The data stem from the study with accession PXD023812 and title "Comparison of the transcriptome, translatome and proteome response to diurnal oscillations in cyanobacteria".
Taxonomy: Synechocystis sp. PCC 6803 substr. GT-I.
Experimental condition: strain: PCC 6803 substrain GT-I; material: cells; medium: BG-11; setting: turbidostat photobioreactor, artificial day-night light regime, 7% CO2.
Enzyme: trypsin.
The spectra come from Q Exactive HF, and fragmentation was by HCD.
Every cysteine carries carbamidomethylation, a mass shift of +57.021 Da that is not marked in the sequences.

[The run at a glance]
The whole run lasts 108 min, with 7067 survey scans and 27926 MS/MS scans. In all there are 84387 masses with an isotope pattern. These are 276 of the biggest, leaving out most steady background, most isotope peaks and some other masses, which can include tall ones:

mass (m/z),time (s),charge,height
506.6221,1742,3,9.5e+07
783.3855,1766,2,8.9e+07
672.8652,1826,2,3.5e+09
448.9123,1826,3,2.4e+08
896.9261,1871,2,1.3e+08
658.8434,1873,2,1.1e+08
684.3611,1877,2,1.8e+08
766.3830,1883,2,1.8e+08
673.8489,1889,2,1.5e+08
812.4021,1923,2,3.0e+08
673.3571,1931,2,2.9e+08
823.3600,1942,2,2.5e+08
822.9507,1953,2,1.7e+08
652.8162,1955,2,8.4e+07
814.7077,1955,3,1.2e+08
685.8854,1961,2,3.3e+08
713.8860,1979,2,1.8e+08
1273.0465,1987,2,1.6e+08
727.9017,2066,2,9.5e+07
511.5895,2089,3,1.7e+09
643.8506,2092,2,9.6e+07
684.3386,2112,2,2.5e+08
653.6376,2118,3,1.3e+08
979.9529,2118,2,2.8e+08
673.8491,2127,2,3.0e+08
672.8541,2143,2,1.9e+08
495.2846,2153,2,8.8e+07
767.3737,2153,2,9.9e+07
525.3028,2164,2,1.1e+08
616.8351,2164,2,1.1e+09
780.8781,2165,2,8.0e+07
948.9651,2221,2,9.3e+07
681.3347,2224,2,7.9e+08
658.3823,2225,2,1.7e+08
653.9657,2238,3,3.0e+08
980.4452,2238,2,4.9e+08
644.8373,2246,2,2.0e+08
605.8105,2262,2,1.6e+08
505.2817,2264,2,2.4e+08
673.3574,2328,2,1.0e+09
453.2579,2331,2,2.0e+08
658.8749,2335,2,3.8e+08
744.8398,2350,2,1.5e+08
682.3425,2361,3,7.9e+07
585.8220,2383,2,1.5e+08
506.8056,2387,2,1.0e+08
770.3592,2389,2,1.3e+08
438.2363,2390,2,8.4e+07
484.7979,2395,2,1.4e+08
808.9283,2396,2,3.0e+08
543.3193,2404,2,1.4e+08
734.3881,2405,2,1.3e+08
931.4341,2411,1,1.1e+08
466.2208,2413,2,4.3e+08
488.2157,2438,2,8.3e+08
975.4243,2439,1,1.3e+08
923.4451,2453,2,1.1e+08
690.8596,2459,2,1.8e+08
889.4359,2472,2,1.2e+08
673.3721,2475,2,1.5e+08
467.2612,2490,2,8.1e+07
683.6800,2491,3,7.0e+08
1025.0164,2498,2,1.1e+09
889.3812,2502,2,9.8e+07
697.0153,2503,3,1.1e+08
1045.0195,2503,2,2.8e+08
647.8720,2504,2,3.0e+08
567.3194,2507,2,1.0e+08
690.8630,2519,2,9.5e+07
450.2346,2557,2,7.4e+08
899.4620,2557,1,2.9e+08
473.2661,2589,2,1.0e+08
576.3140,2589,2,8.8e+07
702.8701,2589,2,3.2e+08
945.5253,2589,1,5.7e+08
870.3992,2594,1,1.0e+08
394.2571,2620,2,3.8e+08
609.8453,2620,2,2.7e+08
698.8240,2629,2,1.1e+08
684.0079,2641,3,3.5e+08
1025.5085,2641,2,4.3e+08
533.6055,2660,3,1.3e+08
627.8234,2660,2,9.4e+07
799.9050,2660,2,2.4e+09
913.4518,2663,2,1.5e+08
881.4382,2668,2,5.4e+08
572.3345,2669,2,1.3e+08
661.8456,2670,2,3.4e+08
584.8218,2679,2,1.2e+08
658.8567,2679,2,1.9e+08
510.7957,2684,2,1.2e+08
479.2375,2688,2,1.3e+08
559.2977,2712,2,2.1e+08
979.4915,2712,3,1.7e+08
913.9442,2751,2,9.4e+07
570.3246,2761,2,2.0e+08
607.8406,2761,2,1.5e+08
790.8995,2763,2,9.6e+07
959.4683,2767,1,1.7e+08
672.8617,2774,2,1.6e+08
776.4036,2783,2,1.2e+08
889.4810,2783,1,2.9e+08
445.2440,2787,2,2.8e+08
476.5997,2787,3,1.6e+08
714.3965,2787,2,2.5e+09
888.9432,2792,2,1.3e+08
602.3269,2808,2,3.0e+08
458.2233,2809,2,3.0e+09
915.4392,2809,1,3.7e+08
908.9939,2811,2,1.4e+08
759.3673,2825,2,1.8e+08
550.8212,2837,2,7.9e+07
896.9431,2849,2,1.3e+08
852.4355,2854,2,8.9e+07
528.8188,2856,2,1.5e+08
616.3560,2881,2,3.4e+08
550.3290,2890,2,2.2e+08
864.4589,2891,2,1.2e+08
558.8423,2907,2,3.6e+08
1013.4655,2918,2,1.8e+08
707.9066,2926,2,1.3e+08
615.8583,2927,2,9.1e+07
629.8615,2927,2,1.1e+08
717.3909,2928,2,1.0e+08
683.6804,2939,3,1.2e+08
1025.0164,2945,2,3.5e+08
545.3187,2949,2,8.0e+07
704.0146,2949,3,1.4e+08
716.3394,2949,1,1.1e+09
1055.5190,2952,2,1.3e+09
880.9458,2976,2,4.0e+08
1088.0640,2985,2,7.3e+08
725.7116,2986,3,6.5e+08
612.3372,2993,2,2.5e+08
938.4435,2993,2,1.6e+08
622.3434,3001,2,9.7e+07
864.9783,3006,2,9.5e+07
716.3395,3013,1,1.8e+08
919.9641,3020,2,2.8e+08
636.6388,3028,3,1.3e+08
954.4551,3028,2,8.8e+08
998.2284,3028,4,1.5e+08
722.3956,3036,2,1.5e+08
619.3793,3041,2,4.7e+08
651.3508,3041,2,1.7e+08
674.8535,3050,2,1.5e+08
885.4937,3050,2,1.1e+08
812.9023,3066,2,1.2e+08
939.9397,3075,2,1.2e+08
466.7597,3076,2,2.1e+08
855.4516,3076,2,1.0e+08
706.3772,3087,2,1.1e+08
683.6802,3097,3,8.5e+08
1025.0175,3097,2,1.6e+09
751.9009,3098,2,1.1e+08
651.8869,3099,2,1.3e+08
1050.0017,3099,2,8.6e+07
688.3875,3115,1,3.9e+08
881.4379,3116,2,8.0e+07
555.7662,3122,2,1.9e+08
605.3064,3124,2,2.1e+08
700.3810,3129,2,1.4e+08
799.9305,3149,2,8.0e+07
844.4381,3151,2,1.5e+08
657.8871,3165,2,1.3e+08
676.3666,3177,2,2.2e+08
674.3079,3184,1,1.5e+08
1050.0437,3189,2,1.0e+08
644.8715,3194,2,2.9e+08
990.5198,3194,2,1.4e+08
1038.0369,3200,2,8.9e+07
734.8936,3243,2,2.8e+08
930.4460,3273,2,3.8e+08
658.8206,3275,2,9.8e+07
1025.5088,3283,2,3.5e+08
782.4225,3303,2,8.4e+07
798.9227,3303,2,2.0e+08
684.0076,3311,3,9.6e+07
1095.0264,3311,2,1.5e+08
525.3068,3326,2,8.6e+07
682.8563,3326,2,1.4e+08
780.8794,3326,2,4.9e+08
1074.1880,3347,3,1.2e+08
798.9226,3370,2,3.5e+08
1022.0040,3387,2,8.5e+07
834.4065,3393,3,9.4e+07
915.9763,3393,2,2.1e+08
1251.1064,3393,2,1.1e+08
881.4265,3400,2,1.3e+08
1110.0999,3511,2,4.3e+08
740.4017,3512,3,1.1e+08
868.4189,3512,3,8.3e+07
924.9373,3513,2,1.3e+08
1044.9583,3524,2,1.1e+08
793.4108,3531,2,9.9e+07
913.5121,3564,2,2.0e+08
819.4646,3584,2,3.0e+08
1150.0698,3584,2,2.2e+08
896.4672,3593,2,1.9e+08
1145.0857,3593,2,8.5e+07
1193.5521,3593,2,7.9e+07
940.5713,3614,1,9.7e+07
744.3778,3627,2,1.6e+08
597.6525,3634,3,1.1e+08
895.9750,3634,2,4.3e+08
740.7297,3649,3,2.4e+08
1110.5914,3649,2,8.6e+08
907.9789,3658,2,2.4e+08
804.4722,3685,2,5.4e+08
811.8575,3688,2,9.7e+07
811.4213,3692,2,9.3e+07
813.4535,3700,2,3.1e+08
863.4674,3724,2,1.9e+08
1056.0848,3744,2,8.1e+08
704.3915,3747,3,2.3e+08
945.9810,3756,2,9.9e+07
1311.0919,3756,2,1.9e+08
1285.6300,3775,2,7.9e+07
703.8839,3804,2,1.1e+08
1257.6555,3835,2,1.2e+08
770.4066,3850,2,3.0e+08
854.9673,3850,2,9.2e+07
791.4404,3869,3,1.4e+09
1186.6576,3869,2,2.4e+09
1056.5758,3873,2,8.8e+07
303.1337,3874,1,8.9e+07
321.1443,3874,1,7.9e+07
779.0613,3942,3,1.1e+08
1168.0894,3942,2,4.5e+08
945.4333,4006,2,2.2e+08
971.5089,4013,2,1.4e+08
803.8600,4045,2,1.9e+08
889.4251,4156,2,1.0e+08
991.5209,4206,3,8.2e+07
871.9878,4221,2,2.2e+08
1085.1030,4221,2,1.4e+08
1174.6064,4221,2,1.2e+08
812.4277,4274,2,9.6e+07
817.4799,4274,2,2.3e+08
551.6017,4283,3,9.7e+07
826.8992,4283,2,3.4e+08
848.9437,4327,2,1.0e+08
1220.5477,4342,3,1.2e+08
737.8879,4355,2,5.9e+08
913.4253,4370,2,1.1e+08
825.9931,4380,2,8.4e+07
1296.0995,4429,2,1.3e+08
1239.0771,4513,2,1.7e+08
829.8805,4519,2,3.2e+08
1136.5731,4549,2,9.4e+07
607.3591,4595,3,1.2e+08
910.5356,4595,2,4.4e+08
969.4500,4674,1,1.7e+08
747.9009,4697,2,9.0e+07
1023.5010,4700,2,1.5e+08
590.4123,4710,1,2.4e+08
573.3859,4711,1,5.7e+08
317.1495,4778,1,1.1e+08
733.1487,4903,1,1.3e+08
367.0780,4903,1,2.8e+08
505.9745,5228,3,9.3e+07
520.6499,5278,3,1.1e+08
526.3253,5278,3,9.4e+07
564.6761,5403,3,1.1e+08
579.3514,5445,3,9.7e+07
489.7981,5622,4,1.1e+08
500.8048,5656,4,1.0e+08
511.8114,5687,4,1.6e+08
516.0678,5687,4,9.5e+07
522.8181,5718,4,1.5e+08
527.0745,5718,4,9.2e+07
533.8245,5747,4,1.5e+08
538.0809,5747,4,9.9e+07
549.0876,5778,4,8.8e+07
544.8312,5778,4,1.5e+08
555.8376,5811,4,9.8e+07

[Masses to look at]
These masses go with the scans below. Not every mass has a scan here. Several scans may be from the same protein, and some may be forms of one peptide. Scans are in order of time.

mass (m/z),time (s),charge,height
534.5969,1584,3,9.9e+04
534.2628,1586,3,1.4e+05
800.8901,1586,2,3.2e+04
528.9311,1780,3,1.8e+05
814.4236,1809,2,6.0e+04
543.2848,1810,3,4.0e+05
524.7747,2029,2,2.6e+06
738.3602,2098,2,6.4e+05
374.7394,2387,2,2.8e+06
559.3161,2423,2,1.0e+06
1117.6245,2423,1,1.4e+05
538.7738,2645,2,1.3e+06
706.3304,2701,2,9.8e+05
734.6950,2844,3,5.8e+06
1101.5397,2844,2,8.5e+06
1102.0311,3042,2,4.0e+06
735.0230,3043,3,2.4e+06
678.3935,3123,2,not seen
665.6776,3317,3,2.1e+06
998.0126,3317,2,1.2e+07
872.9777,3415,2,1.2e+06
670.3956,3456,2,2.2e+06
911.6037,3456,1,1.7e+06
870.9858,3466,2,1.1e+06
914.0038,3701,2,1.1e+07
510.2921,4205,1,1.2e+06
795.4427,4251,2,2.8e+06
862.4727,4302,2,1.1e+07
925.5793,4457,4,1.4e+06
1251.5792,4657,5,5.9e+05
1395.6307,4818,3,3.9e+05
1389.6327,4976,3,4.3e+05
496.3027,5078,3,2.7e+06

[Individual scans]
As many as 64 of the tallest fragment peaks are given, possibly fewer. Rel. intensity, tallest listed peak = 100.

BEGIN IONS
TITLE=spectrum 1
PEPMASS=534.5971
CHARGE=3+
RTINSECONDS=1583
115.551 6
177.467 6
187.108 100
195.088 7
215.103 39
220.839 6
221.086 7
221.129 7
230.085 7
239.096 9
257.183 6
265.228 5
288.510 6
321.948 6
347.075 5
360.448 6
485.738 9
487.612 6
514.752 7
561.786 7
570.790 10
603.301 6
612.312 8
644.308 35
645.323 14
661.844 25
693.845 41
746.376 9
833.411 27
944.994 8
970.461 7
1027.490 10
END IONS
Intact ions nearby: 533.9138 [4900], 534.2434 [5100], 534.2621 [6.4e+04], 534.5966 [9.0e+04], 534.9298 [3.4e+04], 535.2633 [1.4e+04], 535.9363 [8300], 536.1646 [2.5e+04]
Ion assignments:
187.108: a(2)+
195.088: int(GH)
215.103: b(2)+
485.738: y(10)++
561.786: y(12)-H2O++
570.790: y(12)++
612.312: y(13)-CH4SO++
644.308: y(13)++
645.323: y(7)+
661.844: y(14)-CH4SO++
693.845: y(14)++
746.376: y(8)+
833.411: y(9)+
970.461: y(10)+
1027.490: y(11)+
Putative peptide: DVVM(+15.99)IGHSTGGGEVAR picked at isotope +1 (confidence 99%)
Protein: Non-heme chloroperoxidase (sll5080, Q6ZEQ0)

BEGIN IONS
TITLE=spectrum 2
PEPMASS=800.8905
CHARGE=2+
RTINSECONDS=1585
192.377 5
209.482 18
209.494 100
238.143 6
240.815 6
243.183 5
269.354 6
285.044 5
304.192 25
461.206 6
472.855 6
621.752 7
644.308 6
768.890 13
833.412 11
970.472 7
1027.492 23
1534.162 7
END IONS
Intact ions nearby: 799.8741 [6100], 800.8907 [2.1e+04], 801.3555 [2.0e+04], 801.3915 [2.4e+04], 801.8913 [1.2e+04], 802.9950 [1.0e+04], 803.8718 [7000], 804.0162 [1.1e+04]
Ion assignments:
461.206: b(4)+
644.308: y(13)++
768.890: parent-CH4SO++
833.412: y(9)+
970.472: y(10)+
1027.492: y(11)+
Putative peptide: DVVM(+15.99)IGHSTGGGEVAR (confidence 90%)
Protein: Non-heme chloroperoxidase (sll5080, Q6ZEQ0)

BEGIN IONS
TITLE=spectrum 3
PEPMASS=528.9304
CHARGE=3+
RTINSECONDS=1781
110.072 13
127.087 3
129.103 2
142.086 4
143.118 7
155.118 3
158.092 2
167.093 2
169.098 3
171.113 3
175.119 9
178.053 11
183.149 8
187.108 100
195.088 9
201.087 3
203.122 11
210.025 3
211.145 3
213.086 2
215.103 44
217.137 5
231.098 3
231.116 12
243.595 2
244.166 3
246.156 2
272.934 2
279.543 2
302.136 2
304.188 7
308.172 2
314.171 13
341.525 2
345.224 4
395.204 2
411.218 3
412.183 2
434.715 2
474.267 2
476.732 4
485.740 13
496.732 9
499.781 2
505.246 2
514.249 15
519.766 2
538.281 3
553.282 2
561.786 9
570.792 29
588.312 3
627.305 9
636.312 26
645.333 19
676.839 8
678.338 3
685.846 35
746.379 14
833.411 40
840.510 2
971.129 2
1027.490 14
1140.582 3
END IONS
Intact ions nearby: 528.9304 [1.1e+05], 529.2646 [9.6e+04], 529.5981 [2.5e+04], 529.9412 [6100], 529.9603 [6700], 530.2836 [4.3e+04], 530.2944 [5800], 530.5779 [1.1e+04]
Compared with scan 2, the neutral mass is about 16.00 Da lighter. Shared peaks include that scan's y(9)+ and y(11)+. Shifted by that mass, divided by the ion's charge: that scan's y(13)++ to 636.312.
Ion assignments:
110.072: Imm-H
143.118: int(IG-CO)
158.092: y(1)-NH3+
167.093: int(GH-CO)
171.113: int(IG)
175.119: y(1)+
187.108: a(2)+
195.088: int(GH)
203.122: int(VM-CO)
215.103: b(2)+
231.116: int(VM)
246.156: y(2)+
308.172: int(IGH)
314.171: b(3)+
345.224: y(3)+
395.204: int(IGHS)
474.267: y(4)+
476.732: y(10)-H2O++
485.740: y(10)++
505.246: y(11)-H2O++
514.249: y(11)++
561.786: y(12)-H2O++
570.792: y(12)++
588.312: y(6)+
627.305: y(13)-H2O++
636.312: y(13)++
645.333: y(7)+
676.839: y(14)-H2O++
685.846: y(14)++
746.379: y(8)+
833.411: y(9)+
1027.490: y(11)+
1140.582: y(12)+
Putative peptide: DVVMIGHSTGGGEVAR (confidence 99%)
Protein: Non-heme chloroperoxidase (sll5080, Q6ZEQ0)

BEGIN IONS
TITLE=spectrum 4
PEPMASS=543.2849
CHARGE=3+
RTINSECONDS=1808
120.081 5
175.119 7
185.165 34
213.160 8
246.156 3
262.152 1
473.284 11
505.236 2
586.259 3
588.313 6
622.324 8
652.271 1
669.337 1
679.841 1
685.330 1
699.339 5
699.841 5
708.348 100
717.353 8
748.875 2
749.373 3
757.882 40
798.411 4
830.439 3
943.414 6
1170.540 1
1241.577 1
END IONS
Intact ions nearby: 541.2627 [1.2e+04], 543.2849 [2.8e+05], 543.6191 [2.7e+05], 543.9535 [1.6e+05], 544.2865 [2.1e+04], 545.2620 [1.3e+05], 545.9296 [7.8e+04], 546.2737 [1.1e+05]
Ion assignments:
175.119: y(1)+
185.165: a(2)+
213.160: b(2)+
246.156: y(2)+
262.152: b(5)-H2O++
473.284: y(4)+
588.313: y(5)+
622.324: y(10)++
679.841: y(11)++
699.339: y(6)-H2O+
699.841: y(12)-NH3++
708.348: y(12)++
717.353: y(6)+
748.875: y(13)-H2O++
749.373: y(13)-NH3++
757.882: y(13)++
798.411: b(7)+
830.439: y(7)+
Putative peptide: IVGDRQELEDNLAR (confidence 99%)
Protein: Pyridoxine/pyridoxamine 5'-phosphate oxidase (pdxH, P74211)

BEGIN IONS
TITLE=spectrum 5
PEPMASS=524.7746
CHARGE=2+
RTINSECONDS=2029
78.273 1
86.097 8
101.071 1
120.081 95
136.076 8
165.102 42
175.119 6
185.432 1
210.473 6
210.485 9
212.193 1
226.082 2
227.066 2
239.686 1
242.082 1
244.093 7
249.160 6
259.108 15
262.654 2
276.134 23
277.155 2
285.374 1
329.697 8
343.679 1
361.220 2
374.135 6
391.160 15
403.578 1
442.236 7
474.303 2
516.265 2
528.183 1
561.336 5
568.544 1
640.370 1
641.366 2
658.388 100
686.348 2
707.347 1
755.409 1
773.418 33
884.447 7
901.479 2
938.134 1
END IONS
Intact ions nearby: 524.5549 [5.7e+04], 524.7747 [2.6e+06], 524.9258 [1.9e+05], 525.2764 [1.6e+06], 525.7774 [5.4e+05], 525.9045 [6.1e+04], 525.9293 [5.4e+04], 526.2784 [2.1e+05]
Ion assignments:
86.097: Imm-L/I
101.071: Imm-Q
120.081: Imm-F
175.119: y(1)+
244.093: int(QD)
259.108: b(2)-NH3+
276.134: b(2)+
329.697: y(6)++
361.220: y(3)+
374.135: b(3)-NH3+
391.160: b(3)+
442.236: y(8)-H2O++
474.303: y(4)+
516.265: parent-NH3++
561.336: y(5)+
640.370: y(6)-H2O+
641.366: y(6)-NH3+
658.388: y(6)+
755.409: y(7)-H2O+
773.418: y(7)+
884.447: y(8)-NH3+
901.479: y(8)+
Putative peptide: FQDPSLSVR (confidence 99%)
Protein: Slr1438 protein (slr1438, P73504)

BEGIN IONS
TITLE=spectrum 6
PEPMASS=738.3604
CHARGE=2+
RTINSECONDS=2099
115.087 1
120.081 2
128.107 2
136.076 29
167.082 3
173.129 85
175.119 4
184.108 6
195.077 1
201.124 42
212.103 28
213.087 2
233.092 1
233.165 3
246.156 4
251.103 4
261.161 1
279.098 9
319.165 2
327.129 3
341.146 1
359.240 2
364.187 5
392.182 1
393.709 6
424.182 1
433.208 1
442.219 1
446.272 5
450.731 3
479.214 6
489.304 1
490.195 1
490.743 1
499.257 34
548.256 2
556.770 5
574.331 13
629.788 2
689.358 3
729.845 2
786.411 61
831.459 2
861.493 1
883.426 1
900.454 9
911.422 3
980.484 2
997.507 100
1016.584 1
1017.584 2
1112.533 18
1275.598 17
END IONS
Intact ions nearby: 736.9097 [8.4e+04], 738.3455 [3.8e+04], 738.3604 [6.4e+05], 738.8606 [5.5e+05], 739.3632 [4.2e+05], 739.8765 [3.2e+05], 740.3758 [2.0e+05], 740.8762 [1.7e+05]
Ion assignments:
136.076: Imm-Y
173.129: a(2)+
175.119: y(1)+
184.108: int(PN-CO)
201.124: b(2)+
212.103: int(PN)
213.087: int(DP)
246.156: y(2)+
251.103: int(YD-CO)
279.098: int(YD)
327.129: int(DPN)
341.146: int(PDQ)
359.240: y(3)+
364.187: b(3)+
392.182: int(IYD)
393.709: y(7)++
424.182: int(DPNP)
442.219: y(8)-NH3++
446.272: y(4)+
450.731: y(8)++
479.214: b(4)+
490.195: int(YDPN)
490.743: y(9)-NH3++
499.257: y(9)++
548.256: y(10)-NH3++
556.770: y(10)++
574.331: y(5)+
629.788: y(11)-NH3++
689.358: y(6)+
729.845: parent-NH3++
786.411: y(7)+
883.426: y(8)-NH3+
900.454: y(8)+
980.484: y(9)-NH3+
997.507: y(9)+
1112.533: y(10)+
1275.598: y(11)+
Putative peptide: SIYDPNPDQSLAR (confidence 99%)
Protein: Slr1385 protein (slr1385, P73168)

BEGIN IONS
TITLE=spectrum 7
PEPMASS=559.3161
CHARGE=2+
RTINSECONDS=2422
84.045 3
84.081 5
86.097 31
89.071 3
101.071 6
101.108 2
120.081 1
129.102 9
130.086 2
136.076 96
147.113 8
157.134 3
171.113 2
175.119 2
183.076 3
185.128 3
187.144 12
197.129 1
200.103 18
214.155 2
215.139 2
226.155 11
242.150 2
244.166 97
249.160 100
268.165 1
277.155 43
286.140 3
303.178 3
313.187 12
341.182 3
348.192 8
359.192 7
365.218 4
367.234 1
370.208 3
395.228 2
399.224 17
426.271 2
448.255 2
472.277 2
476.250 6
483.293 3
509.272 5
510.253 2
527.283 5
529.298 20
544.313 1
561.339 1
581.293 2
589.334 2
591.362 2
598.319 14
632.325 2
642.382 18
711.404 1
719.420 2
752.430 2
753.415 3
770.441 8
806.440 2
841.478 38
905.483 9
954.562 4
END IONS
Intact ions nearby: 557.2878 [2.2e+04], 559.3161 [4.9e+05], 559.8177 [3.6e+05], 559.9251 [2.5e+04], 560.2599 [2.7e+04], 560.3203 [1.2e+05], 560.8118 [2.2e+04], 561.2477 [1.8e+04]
Ion assignments:
84.045: Imm-Q-NH3
84.081: Imm-K-NH3
86.097: Imm-L/I
101.071: Imm-Q
101.108: Imm-K
129.102: y(1)-H2O+
130.086: y(1)-NH3+
136.076: Imm-Y
147.113: y(1)+
157.134: int(LA-CO)
171.113: int(IG)
185.128: int(LA)
200.103: int(AQ)
214.155: int(QI-CO)
226.155: y(2)-H2O+
242.150: int(QI)
244.166: y(2)+
249.160: a(2)+
277.155: b(2)+
286.140: int(GLD)
313.187: int(LAQ)
341.182: y(3)-H2O+
348.192: b(3)+
359.192: y(3)+
370.208: int(AQIG)
399.224: int(IGLD)
426.271: int(LAQI)
448.255: a(4)+
472.277: y(4)+
476.250: b(4)+
529.298: y(5)+
561.339: a(5)+
589.334: b(5)+
642.382: y(6)+
752.430: y(7)-H2O+
753.415: y(7)-NH3+
770.441: y(7)+
841.478: y(8)+
954.562: y(9)+
Putative peptide: YLAQIGLDPK (confidence 99%)
Protein: Slr1385 protein (slr1385, P73168)

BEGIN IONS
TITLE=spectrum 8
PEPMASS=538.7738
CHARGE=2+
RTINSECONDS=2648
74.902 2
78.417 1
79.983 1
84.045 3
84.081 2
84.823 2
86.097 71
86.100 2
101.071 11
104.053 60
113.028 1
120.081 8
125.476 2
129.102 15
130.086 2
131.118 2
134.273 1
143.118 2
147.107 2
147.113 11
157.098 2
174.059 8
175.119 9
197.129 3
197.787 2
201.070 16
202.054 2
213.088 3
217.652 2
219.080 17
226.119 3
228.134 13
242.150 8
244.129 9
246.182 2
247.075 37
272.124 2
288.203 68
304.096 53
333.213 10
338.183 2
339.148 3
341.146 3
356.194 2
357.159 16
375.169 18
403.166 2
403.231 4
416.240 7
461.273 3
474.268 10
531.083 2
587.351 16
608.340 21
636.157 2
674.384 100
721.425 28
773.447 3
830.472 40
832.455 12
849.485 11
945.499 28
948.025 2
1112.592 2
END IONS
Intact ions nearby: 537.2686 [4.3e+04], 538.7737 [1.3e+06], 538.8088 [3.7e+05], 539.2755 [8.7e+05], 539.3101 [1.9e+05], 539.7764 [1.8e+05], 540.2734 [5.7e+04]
Ion assignments:
86.097: Imm-L/I
104.053: Imm-M
129.102: int(GV-CO)
157.098: int(GV)
175.119: y(1)+
219.080: a(2)+
226.119: int(GVS-H2O)
244.129: int(GVS)
247.075: b(2)+
272.124: int(DGV)
288.203: y(2)+
304.096: b(3)+
375.169: a(4)+
403.166: b(4)+
403.231: y(3)+
474.268: y(4)+
587.351: y(5)+
674.384: y(6)+
773.447: y(7)+
830.472: y(8)+
945.499: y(9)+
Putative peptide: MDGVSLADLR (confidence 99%)
Protein: Pyridoxine/pyridoxamine 5'-phosphate oxidase (pdxH, P74211)
Further peaks fit a co-eluting peptide: GGLQLFQSVK (2+, m/z 538.81): y(1)+ 147.113, b(3)+ 228.134, y(2)+ 246.182, y(3)+ 333.213, b(4)+ 356.194, y(4)+ 461.273, y(5)+ 608.340, y(6)+ 721.425, y(7)+ 849.485

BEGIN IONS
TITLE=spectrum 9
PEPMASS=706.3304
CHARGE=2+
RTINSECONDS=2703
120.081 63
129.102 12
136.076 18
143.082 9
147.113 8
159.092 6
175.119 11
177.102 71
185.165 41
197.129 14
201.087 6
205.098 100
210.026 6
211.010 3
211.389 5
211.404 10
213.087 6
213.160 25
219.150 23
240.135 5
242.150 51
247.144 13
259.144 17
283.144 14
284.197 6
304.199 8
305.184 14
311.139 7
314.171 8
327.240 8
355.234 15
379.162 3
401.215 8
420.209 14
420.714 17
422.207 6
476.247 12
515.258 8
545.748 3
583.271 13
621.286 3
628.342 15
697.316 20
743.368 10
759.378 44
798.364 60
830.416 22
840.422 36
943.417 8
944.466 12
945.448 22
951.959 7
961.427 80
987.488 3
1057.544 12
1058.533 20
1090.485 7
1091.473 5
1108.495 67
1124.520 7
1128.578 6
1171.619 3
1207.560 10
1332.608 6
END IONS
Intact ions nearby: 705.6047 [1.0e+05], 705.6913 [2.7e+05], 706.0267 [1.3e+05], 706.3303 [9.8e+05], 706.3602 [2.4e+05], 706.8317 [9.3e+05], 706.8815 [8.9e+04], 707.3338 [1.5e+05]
Ion assignments:
120.081: Imm-F
129.102: y(1)-H2O+
136.076: Imm-Y
147.113: y(1)+
177.102: a(2)+
205.098: b(2)+
219.150: int(FV-CO)
247.144: int(FV)
283.144: int(FY-CO)
305.184: y(3)+
311.139: int(FY)
379.162: int(YTN)
420.209: y(4)+
545.748: y(9)-H2O++
583.271: y(5)+
697.316: y(6)+
798.364: y(7)+
943.417: y(8)-H2O+
961.427: y(8)+
1090.485: y(9)-H2O+
1091.473: y(9)-NH3+
1108.495: y(9)+
1207.560: y(10)+
Putative peptide: GFVFYTNYDSAK (confidence 99%)
Protein: Pyridoxine/pyridoxamine 5'-phosphate oxidase (pdxH, P74211)
Further peaks fit a co-eluting peptide: AAVILNAPWGANSK (2+, m/z 706.39): b(2)+ 143.082, b(3)+ 242.150, b(4)+ 355.234, y(5)+ 476.247, y(7)+ 759.378, y(8)+ 830.416, y(10)+ 1057.544

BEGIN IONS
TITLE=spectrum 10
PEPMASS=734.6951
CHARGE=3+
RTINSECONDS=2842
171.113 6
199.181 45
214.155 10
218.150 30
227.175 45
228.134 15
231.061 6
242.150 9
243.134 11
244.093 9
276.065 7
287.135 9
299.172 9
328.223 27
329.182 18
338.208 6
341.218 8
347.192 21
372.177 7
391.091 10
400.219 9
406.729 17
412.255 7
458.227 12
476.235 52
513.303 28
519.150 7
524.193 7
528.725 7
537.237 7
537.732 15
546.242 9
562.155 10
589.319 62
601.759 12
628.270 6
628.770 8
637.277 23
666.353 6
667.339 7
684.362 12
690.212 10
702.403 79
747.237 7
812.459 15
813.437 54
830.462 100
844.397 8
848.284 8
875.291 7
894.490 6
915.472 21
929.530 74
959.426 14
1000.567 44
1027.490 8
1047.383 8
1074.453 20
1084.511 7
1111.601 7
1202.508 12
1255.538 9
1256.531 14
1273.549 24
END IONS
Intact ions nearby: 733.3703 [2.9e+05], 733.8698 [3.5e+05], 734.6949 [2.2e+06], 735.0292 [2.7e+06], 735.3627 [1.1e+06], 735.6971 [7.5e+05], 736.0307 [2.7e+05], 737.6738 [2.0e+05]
Ion assignments:
171.113: int(AV)
199.181: a(2)+
214.155: int(QL-CO)
218.150: y(2)+
227.175: b(2)+
228.134: int(VQ)
231.061: int(DD)
242.150: int(QL)
243.134: int(IE)
244.093: int(DQ)
276.065: int(CD)
287.135: int(TGQ)
299.172: int(QAV)
328.223: b(3)+
329.182: y(3)-H2O+
341.218: int(VQL)
347.192: y(3)+
372.177: int(IEE)
391.091: int(CDD)
400.219: int(LTGQ)
406.729: y(7)-H2O++
412.255: int(AVQL)
458.227: y(4)-H2O+
476.235: y(4)+
513.303: b(5)+
519.150: int(CDDQ)
589.319: y(5)+
666.353: b(7)-H2O+
667.339: b(7)-NH3+
684.362: b(7)+
702.403: y(6)+
812.459: y(7)-H2O+
813.437: y(7)-NH3+
830.462: y(7)+
844.397: b(8)+
929.530: y(8)+
959.426: b(9)+
1000.567: y(9)+
1074.453: b(10)+
1111.601: y(10)-NH3+
1202.508: b(11)+
1255.538: b(12)-H2O+
1256.531: b(12)-NH3+
1273.549: b(12)+
Putative peptide: ILTGQGNCDDQAVQLIEEAK (confidence 99%)
Protein: Sll1771 protein (sll1771, P73626)

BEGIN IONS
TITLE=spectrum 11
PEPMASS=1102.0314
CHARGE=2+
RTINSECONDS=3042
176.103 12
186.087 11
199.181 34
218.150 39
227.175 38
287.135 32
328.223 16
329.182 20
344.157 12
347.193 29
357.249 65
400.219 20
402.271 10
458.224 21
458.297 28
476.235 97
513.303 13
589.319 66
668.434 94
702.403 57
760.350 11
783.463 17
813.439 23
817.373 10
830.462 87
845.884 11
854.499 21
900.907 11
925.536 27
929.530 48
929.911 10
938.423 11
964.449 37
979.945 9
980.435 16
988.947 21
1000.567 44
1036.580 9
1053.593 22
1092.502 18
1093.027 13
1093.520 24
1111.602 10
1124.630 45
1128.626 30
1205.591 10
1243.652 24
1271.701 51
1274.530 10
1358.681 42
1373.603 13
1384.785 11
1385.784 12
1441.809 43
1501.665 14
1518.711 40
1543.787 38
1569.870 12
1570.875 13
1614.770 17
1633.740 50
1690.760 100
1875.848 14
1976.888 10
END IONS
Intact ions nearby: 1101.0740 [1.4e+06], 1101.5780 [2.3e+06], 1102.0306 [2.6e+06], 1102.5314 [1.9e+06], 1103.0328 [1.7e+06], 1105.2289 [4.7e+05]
Compared with scan 10, the neutral mass is about 0.98 Da heavier. Recurring here: scan 10's y(2)+, y(3)+, y(4)+, y(5)+, y(6)+, y(7)+, y(8)+ and y(9)+. Moved by the same mass: scan 10's b(12)+ to 1274.530.
Ion assignments:
186.087: int(GQ)
199.181: a(2)+
218.150: y(2)+
227.175: b(2)+
287.135: int(TGQ)
328.223: b(3)+
329.182: y(3)-H2O+
344.157: int(TGQG)
347.193: y(3)+
400.219: int(LTGQ)
458.224: y(4)-H2O+
476.235: y(4)+
513.303: b(5)+
589.319: y(5)+
702.403: y(6)+
813.439: y(7)-NH3+
817.373: y(14)++
830.462: y(7)+
845.884: y(15)++
900.907: y(16)-H2O++
929.530: y(8)+
929.911: y(17)-NH3++
938.423: y(17)++
979.945: y(18)-H2O++
980.435: y(18)-NH3++
988.947: y(18)++
1000.567: y(9)+
1093.027: parent-H2O++
1093.520: parent-NH3++
1111.602: y(10)-NH3+
1128.626: y(10)+
1243.652: y(11)+
1274.530: b(12)+
1358.681: y(12)+
1373.603: b(13)+
1501.665: b(14)+
1518.711: y(13)+
1633.740: y(14)+
1690.760: y(15)+
1875.848: y(17)+
1976.888: y(18)+
Putative peptide: ILTGQGN(+0.98)CDDQAVQLIEEAK (confidence 99%)
Protein: Sll1771 protein (sll1771, P73626)

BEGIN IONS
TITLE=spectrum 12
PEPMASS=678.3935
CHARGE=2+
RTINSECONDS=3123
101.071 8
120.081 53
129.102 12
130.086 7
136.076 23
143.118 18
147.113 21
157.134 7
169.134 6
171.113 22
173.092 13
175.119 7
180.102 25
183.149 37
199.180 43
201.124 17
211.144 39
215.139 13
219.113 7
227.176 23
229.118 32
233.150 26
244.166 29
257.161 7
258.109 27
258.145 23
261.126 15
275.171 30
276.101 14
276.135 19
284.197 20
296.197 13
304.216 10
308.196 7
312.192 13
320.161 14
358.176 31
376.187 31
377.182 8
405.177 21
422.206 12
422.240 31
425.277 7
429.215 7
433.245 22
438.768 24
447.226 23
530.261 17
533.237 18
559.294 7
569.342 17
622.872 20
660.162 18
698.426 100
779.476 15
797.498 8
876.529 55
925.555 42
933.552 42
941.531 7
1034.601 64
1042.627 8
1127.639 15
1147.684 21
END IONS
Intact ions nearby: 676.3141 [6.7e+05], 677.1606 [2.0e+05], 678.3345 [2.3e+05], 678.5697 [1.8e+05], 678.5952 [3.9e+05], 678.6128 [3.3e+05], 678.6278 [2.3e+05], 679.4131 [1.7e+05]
Ion assignments:
129.102: y(1)-H2O+
130.086: y(1)-NH3+
143.118: a(2)+
147.113: y(1)+
171.113: b(2)+
284.197: b(3)+
559.294: b(6)+
698.426: y(6)+
797.498: y(7)+
925.555: y(9)+
Putative peptide: AVLM(+15.99)GAVPPLMLK (confidence 99%)
Protein: Non-heme chloroperoxidase (sll5080, Q6ZEQ0)

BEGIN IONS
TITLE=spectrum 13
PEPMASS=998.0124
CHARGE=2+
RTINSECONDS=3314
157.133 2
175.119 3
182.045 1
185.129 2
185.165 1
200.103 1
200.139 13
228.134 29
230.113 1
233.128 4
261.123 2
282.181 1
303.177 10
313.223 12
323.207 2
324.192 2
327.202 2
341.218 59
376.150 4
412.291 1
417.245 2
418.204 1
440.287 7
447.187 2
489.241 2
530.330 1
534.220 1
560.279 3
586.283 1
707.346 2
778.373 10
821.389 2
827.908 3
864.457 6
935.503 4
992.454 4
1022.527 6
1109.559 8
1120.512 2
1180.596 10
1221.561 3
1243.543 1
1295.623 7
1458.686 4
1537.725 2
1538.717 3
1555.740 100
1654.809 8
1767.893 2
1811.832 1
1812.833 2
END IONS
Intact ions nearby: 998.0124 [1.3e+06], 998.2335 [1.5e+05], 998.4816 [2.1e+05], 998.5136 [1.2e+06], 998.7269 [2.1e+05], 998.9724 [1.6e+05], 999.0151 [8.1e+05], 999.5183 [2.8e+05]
Ion assignments:
175.119: y(1)+
200.139: a(2)+
228.134: b(2)+
233.128: int(PY-CO)
261.123: int(PY)
313.223: a(3)+
323.207: b(3)-H2O+
324.192: b(3)-NH3+
341.218: b(3)+
376.150: int(PYD)
412.291: a(4)+
417.245: y(3)+
440.287: b(4)+
447.187: int(PYDA)
530.330: y(4)+
534.220: int(PYDAS)
778.373: y(14)++
827.908: y(15)++
864.457: y(7)+
935.503: y(8)+
1022.527: y(9)+
1109.559: y(10)+
1180.596: y(11)+
1295.623: y(12)+
1458.686: y(13)+
1537.725: y(14)-H2O+
1538.717: y(14)-NH3+
1555.740: y(14)+
1654.809: y(15)+
1767.893: y(16)+
Putative peptide: NLLVPYDASSAGNYLIER (confidence 99%)
Protein: Slr0670 protein (slr0670, P72937)

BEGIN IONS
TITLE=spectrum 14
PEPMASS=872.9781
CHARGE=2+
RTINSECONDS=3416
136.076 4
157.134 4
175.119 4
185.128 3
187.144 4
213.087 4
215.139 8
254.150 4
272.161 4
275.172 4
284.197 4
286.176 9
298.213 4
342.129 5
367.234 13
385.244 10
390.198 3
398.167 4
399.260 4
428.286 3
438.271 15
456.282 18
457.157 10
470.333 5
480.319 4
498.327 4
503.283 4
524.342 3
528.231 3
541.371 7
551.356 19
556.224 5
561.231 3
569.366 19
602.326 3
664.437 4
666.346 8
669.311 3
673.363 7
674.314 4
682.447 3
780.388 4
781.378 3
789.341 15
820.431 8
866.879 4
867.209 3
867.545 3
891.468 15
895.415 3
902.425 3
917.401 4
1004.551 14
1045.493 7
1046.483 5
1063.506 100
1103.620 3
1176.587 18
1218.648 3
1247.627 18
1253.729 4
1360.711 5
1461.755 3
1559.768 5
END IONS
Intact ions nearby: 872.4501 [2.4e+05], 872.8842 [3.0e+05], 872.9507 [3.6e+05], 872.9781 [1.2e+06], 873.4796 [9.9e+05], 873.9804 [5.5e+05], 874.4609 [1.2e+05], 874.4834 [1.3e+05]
Ion assignments:
136.076: Imm-Y
157.134: int(LA-CO)
185.128: int(LA)
187.144: int(IT-CO)
215.139: int(IT)
254.150: int(GIT-H2O)
272.161: int(GIT)
275.172: y(2)+
284.197: b(3)+
286.176: int(TLA)
298.213: int(LAI)
367.234: b(4)-H2O+
385.244: b(4)+
390.198: y(3)+
398.167: int(PAND)
399.260: int(ITLA)
470.333: a(5)+
480.319: b(5)-H2O+
498.327: b(5)+
503.283: y(4)+
541.371: a(6)+
551.356: b(6)-H2O+
561.231: int(PANDY)
569.366: b(6)+
664.437: b(7)-H2O+
666.346: y(5)+
674.314: int(PANDYL)
682.447: b(7)+
781.378: y(6)+
895.415: y(7)+
1045.493: y(9)-H2O+
1046.483: y(9)-NH3+
1063.506: y(9)+
1176.587: y(10)+
1247.627: y(11)+
1360.711: y(12)+
1461.755: y(13)+
Putative peptide: LGITLAIPANDYLDQK (confidence 99%)
Protein: Slr1438 protein (slr1438, P73504)

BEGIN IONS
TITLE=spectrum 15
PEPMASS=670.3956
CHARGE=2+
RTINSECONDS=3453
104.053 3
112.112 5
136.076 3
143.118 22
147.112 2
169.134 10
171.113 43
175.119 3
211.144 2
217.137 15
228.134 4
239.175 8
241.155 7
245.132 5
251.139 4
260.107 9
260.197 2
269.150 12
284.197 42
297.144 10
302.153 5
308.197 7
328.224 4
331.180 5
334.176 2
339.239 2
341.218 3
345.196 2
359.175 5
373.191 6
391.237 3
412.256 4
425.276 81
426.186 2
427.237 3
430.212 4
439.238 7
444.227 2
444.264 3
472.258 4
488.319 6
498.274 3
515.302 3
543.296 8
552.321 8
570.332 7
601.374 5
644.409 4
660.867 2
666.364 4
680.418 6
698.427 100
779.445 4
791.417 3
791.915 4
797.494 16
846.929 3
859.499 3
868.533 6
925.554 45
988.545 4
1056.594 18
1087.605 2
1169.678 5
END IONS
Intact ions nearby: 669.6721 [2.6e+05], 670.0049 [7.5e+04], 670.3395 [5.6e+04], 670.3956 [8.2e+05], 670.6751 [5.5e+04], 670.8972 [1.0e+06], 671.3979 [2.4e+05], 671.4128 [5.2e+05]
Relative to scan 12, the neutral mass is about 16.00 Da lighter. The peaks in common include scan 12's b(2)+, b(3)+, y(1)+, y(6)+, y(7)+ and y(9)+. Moved by the same mass: that scan's b(6)+ to 543.296.
Ion assignments:
104.053: Imm-M
143.118: a(2)+
147.112: y(1)+
171.113: b(2)+
211.144: int(PL)
217.137: int(LM-CO)
228.134: int(GAV)
245.132: int(LM)
260.107: int(MGA)
260.197: y(2)+
284.197: b(3)+
302.153: int(LMG)
308.197: int(PPL)
359.175: int(MGAV)
373.191: int(LMGA)
391.237: y(3)+
439.238: int(PPLM)
444.264: a(5)+
472.258: b(5)+
515.302: a(6)+
543.296: b(6)+
552.321: int(PPLML)
601.374: y(5)+
698.427: y(6)+
797.494: y(7)+
868.533: y(8)+
925.554: y(9)+
1056.594: y(10)+
1169.678: y(11)+
Putative peptide: AVLMGAVPPLMLK (confidence 99%)
Protein: Non-heme chloroperoxidase (sll5080, Q6ZEQ0)

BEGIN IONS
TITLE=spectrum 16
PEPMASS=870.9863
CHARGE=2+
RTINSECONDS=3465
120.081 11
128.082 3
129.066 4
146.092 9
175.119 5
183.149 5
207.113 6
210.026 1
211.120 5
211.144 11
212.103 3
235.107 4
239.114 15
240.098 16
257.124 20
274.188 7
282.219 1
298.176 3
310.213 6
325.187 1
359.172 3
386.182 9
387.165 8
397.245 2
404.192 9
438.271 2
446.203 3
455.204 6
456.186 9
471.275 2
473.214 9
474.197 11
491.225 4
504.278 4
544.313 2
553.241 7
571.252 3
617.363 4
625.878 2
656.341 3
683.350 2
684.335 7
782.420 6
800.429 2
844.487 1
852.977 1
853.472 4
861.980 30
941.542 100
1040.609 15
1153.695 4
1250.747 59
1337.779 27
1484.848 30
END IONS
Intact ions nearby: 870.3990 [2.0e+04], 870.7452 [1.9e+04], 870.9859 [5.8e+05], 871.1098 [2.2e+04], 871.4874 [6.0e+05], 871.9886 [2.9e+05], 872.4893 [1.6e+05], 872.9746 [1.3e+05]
Ion assignments:
120.081: Imm-F
175.119: y(1)+
183.149: int(PL-CO)
207.113: int(FS-CO)
211.144: int(PL)
212.103: int(PN)
235.107: int(FS)
239.114: b(2)-H2O+
240.098: b(2)-NH3+
257.124: b(2)+
274.188: y(2)+
298.176: int(SPL)
310.213: int(PLV)
325.187: int(PNI)
386.182: b(3)-H2O+
387.165: b(3)-NH3+
397.245: int(SPLV)
404.192: b(3)+
438.271: int(PNII)
471.275: y(8)++
473.214: b(4)-H2O+
474.197: b(4)-NH3+
491.225: b(4)+
504.278: y(4)+
571.252: b(5)-NH3+
617.363: y(5)+
625.878: y(11)++
683.350: b(6)-H2O+
684.335: b(6)-NH3+
782.420: b(7)-H2O+
800.429: b(7)+
844.487: y(7)+
861.980: parent-H2O++
941.542: y(8)+
1040.609: y(9)+
1153.695: y(10)+
1250.747: y(11)+
1337.779: y(12)+
1484.848: y(13)+
Putative peptide: QQFSPLVPNIITEVR (confidence 99%)
Protein: Slr0670 protein (slr0670, P72937)

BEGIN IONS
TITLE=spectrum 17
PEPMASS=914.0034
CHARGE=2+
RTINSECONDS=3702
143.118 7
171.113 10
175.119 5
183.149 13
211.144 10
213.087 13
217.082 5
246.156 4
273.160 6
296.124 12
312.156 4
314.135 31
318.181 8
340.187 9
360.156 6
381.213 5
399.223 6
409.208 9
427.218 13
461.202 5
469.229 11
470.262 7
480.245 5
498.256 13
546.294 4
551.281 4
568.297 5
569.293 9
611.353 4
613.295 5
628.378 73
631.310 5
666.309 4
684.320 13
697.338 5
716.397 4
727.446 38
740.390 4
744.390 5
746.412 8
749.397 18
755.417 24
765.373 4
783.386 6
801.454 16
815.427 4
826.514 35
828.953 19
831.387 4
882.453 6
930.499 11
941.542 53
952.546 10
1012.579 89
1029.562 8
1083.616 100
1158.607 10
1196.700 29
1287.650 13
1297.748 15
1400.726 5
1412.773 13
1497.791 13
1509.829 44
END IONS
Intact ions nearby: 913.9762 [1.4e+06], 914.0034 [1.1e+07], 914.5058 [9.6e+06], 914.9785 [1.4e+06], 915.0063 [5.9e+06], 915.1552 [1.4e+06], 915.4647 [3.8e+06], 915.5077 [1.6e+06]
Ion assignments: no assignments
Putative peptide: no reliable match

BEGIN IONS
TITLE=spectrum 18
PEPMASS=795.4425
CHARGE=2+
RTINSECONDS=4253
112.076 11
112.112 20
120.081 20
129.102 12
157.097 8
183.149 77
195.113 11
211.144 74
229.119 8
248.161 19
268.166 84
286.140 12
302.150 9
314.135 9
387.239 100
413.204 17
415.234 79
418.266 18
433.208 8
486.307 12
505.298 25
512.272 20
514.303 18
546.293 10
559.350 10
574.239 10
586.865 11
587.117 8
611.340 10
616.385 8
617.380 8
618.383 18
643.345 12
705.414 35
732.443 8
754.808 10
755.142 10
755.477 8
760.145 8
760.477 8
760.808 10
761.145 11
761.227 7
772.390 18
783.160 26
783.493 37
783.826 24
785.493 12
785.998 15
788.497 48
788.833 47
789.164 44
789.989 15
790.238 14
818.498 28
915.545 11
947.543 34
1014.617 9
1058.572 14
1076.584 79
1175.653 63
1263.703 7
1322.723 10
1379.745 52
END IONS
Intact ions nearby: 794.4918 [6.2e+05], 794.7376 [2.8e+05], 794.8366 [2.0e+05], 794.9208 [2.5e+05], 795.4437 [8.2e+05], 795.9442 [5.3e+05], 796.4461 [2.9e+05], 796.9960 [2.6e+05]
Ion assignments:
112.112: a(1)+
120.081: Imm-F
129.102: y(1)-H2O+
183.149: a(2)+
211.144: b(2)+
229.119: int(VE)
248.161: y(2)+
268.166: b(3)+
387.239: a(4)+
415.234: b(4)+
418.266: y(4)+
433.208: int(GFVE)
486.307: a(5)+
505.298: y(5)+
514.303: b(5)+
618.383: y(6)+
643.345: b(6)+
705.414: y(7)+
772.390: b(7)+
818.498: y(8)+
947.543: y(9)+
1058.572: y(10)-H2O+
1076.584: y(10)+
1175.653: y(11)+
1322.723: y(12)+
1379.745: y(13)+
Putative peptide: (+26.02)-LAGFVEELSLSGITK (confidence 90%)
Protein: Slr0670 protein (slr0670, P72937)

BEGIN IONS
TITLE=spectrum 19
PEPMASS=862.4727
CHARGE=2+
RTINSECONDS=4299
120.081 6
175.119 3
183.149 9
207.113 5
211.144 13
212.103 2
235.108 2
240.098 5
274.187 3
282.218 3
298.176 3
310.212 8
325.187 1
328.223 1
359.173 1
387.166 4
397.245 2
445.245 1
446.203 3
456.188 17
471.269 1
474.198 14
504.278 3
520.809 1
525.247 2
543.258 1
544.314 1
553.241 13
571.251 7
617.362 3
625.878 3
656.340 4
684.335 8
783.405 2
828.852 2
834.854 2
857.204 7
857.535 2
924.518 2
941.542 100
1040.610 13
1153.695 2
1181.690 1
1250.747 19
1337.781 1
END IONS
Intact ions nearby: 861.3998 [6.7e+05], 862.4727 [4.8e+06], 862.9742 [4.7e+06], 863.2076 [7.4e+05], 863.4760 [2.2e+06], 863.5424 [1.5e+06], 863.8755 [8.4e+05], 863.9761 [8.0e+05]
Compared with scan 16, this peptide measures about 17.03 Da lighter. Recurring here: scan 16's y(5)+, y(8)+, y(8)++, y(9)+, y(10)+, y(11)+, y(11)++ and y(12)+. Shifted by that mass: scan 16's b(2)+ to 240.098, b(3)+ to 387.166, b(4)+ to 474.198, b(7)+ to 783.405.
Ion assignments:
120.081: Imm-F
175.119: y(1)+
183.149: int(PL-CO)
207.113: int(FS-CO)
211.144: int(PL)
212.103: a(2)+
235.108: int(FS)
240.098: b(2)+
274.187: y(2)+
298.176: int(SPL)
310.212: int(PLV)
325.187: int(PNI)
328.223: int(IIT)
359.173: a(3)+
387.166: b(3)+
397.245: int(SPLV)
445.245: int(FSPL)
446.203: a(4)+
456.188: b(4)-H2O+
471.269: y(8)++
474.198: b(4)+
504.278: y(4)+
520.809: y(9)++
543.258: a(5)+
553.241: b(5)-H2O+
571.251: b(5)+
617.362: y(5)+
625.878: y(11)++
656.340: a(6)+
684.335: b(6)+
783.405: b(7)+
924.518: y(8)-NH3+
941.542: y(8)+
1040.610: y(9)+
1153.695: y(10)+
1250.747: y(11)+
1337.781: y(12)+
Putative peptide: (-17.03)-QQFSPLVPNIITEVR (confidence 99%)
Protein: Slr0670 protein (slr0670, P72937)

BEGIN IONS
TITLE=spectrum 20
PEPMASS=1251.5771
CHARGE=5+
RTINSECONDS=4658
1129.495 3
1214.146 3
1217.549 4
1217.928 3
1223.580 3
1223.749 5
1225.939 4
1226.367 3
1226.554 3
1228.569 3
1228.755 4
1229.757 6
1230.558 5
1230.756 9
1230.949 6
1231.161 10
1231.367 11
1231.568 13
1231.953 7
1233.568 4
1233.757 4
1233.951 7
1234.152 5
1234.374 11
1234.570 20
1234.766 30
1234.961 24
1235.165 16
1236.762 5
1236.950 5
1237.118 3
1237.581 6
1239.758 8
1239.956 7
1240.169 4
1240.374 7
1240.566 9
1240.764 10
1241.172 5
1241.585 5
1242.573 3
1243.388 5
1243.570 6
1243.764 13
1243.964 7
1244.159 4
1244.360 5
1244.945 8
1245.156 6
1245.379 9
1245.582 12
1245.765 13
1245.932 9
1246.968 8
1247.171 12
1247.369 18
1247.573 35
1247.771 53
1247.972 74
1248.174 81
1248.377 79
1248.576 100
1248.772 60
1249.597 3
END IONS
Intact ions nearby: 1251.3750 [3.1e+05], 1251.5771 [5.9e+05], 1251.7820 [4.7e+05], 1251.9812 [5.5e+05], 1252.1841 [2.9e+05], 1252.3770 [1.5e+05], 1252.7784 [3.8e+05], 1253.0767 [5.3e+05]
Ion assignments: no assignments
Putative peptide: unknown

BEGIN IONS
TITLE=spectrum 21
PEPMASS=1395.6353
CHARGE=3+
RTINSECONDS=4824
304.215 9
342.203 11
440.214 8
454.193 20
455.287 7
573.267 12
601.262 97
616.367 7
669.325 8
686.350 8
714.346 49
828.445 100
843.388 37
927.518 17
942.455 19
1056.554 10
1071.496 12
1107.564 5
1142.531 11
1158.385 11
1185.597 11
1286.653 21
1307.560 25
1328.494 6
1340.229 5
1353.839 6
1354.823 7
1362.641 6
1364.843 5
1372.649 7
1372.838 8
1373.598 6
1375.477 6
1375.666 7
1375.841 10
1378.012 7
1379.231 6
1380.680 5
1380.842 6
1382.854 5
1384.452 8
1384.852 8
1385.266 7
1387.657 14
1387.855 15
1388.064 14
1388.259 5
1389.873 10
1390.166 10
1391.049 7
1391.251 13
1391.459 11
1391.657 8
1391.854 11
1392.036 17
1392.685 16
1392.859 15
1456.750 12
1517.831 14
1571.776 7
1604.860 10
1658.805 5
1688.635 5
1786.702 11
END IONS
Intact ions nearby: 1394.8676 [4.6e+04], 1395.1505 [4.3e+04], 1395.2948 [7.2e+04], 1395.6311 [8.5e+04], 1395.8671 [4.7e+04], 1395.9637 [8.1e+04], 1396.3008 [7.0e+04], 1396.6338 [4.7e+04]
Ion assignments:
342.203: int(IEV)
440.214: int(PDNL)
454.193: b(4)-H2O+
601.262: b(5)-H2O+
616.367: y(5)+
714.346: b(6)-H2O+
828.445: y(7)+
843.388: b(7)-H2O+
927.518: y(8)+
942.455: b(8)-H2O+
1056.554: y(9)+
1071.496: b(9)-H2O+
1142.531: b(10)-H2O+
1185.597: y(10)+
1286.653: y(11)+
1456.750: y(13)+
1571.776: y(14)+
1658.805: y(15)+
Putative peptide: Q(+0.98)DLNFIEVEALDAQPGDTFMMCSDGLTEEVPDNLIEK (confidence 70%); alternatively QDLNFIEVEALDAQ(+0.98)PGDTFMMCSDGLTEEVPDNLIEK (confidence 5%); alternatively QDLN(+0.98)FIEVEALDAQPGDTFMMCSDGLTEEVPDNLIEK (confidence 5%)
Protein: Sll1771 protein (sll1771, P73626)

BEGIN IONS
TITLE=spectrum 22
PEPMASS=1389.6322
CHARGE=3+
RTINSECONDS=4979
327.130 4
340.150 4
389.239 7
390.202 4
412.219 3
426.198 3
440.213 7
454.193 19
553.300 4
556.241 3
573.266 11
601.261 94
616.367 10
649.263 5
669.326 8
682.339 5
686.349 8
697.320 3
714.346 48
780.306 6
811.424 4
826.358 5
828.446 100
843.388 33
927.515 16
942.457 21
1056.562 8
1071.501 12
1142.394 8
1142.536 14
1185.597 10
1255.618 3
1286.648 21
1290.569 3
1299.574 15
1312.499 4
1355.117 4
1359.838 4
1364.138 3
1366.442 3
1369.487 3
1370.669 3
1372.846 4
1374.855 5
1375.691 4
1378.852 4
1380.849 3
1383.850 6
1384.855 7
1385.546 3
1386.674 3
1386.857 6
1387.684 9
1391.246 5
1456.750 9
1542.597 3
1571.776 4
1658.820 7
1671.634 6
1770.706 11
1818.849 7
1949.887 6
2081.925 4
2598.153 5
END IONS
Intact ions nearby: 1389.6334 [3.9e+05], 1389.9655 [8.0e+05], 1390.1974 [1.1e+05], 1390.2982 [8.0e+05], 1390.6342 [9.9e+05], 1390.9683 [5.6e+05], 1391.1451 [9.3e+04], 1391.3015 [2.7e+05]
Ion assignments:
327.130: int(PDN)
340.150: b(3)+
389.239: y(3)+
390.202: int(FIE)
426.198: a(4)+
440.213: int(PDNL)
454.193: b(4)+
553.300: int(PDNLI)
573.266: a(5)+
601.261: b(5)+
616.367: y(5)+
649.263: int(PGDTFM)
682.339: int(PDNLIE)
686.349: a(6)+
697.320: b(6)-NH3+
714.346: b(6)+
811.424: y(7)-NH3+
826.358: b(7)-NH3+
828.446: y(7)+
843.388: b(7)+
927.515: y(8)+
942.457: b(8)+
1056.562: y(9)+
1071.501: b(9)+
1142.536: b(10)+
1185.597: y(10)+
1255.618: b(11)+
1286.648: y(11)+
1290.569: y(23)-H2O++
1299.574: y(23)++
1456.750: y(13)+
1571.776: y(14)+
1658.820: y(15)+
1818.849: y(16)+
1949.887: y(17)+
2598.153: y(23)+
Putative peptide: (-17.03)-QDLNFIEVEALDAQPGDTFMMCSDGLTEEVPDNLIEK (confidence 99%)
Protein: Sll1771 protein (sll1771, P73626)

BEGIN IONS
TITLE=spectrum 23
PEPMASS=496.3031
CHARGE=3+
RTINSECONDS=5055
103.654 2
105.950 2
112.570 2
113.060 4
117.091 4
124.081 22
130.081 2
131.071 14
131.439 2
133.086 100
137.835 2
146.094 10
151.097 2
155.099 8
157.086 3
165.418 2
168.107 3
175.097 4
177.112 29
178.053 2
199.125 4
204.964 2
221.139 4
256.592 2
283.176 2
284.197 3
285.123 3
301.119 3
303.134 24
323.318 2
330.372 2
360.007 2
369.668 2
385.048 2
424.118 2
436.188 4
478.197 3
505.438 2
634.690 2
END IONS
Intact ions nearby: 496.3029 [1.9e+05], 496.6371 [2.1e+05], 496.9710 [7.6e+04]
Ion assignments: no assignments
Putative peptide: unidentified

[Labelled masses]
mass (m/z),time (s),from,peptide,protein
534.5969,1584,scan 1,DVVM(+15.99)IGHSTGGGEVAR picked at isotope +1,Non-heme chloroperoxidase (Q6ZEQ0)
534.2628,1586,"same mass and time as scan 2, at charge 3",DVVM(+15.99)IGHSTGGGEVAR,Non-heme chloroperoxidase (Q6ZEQ0)
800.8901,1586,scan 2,DVVM(+15.99)IGHSTGGGEVAR,Non-heme chloroperoxidase (Q6ZEQ0)
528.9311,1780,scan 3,DVVMIGHSTGGGEVAR,Non-heme chloroperoxidase (Q6ZEQ0)
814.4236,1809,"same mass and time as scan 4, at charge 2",IVGDRQELEDNLAR,pdxH
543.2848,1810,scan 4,IVGDRQELEDNLAR,pdxH
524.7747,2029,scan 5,FQDPSLSVR,Slr1438 protein (P73504)
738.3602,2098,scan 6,SIYDPNPDQSLAR,Slr1385 protein (P73168)
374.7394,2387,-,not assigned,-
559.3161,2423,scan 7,YLAQIGLDPK,Slr1385 protein (P73168)
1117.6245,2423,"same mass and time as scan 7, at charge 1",YLAQIGLDPK,Slr1385 protein (P73168)
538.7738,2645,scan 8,MDGVSLADLR,pdxH
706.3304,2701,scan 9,GFVFYTNYDSAK,pdxH
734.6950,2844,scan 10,ILTGQGNCDDQAVQLIEEAK,Sll1771 protein (P73626)
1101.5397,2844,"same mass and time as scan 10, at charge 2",ILTGQGNCDDQAVQLIEEAK,Sll1771 protein (P73626)
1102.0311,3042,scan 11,ILTGQGN(+0.98)CDDQAVQLIEEAK,Sll1771 protein (P73626)
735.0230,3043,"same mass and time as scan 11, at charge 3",ILTGQGN(+0.98)CDDQAVQLIEEAK,Sll1771 protein (P73626)
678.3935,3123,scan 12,AVLM(+15.99)GAVPPLMLK,Non-heme chloroperoxidase (Q6ZEQ0)
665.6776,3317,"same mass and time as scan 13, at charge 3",NLLVPYDASSAGNYLIER,Slr0670 protein (P72937)
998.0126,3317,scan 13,NLLVPYDASSAGNYLIER,Slr0670 protein (P72937)
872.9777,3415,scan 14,LGITLAIPANDYLDQK,Slr1438 protein (P73504)
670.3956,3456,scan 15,AVLMGAVPPLMLK,Non-heme chloroperoxidase (Q6ZEQ0)
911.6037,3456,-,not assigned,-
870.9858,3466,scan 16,QQFSPLVPNIITEVR,Slr0670 protein (P72937)
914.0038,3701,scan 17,not assigned,-
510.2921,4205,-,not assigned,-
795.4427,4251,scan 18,(+26.02)-LAGFVEELSLSGITK,Slr0670 protein (P72937)
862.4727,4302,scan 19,(-17.03)-QQFSPLVPNIITEVR,Slr0670 protein (P72937)
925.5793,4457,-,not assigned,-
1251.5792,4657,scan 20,not assigned,-
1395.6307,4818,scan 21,Q(+0.98)DLNFIEVEALDAQPGDTFMMCSDGLTEEVPDNLIEK (uncertain),Sll1771 protein (P73626)
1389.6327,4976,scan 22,(-17.03)-QDLNFIEVEALDAQPGDTFMMCSDGLTEEVPDNLIEK,Sll1771 protein (P73626)
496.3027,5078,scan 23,not assigned,-

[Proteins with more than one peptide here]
- Scans 1, 2, 3, 12 and 15: 2 peptides of Non-heme chloroperoxidase (sll5080, Q6ZEQ0). These scans cover residues 88-103 and 116-128 of its 274 residues.
- Scans 4, 8 and 9: 3 peptides of Pyridoxine/pyridoxamine 5'-phosphate oxidase (pdxH, P74211). These scans cover residues 1-10, 74-85 and 145-158 of its 214 residues.
- Scans 5 and 14: 2 peptides of Slr1438 protein (slr1438, P73504). These scans cover residues 53-61 and 173-188 of its 289 residues.
- Scans 6 and 7: 2 peptides of Slr1385 protein (slr1385, P73168). These scans cover residues 2-14 and 242-251 of its 322 residues.
- Scans 10, 11, 21 and 22: 2 peptides of Sll1771 protein (sll1771, P73626). These scans cover residues 176-232 of its 254 residues.
- Scans 13, 16, 18 and 19: 3 peptides of Slr0670 protein (slr0670, P72937). These scans cover residues 18-32, 156-173 and 221-235 of its 291 residues.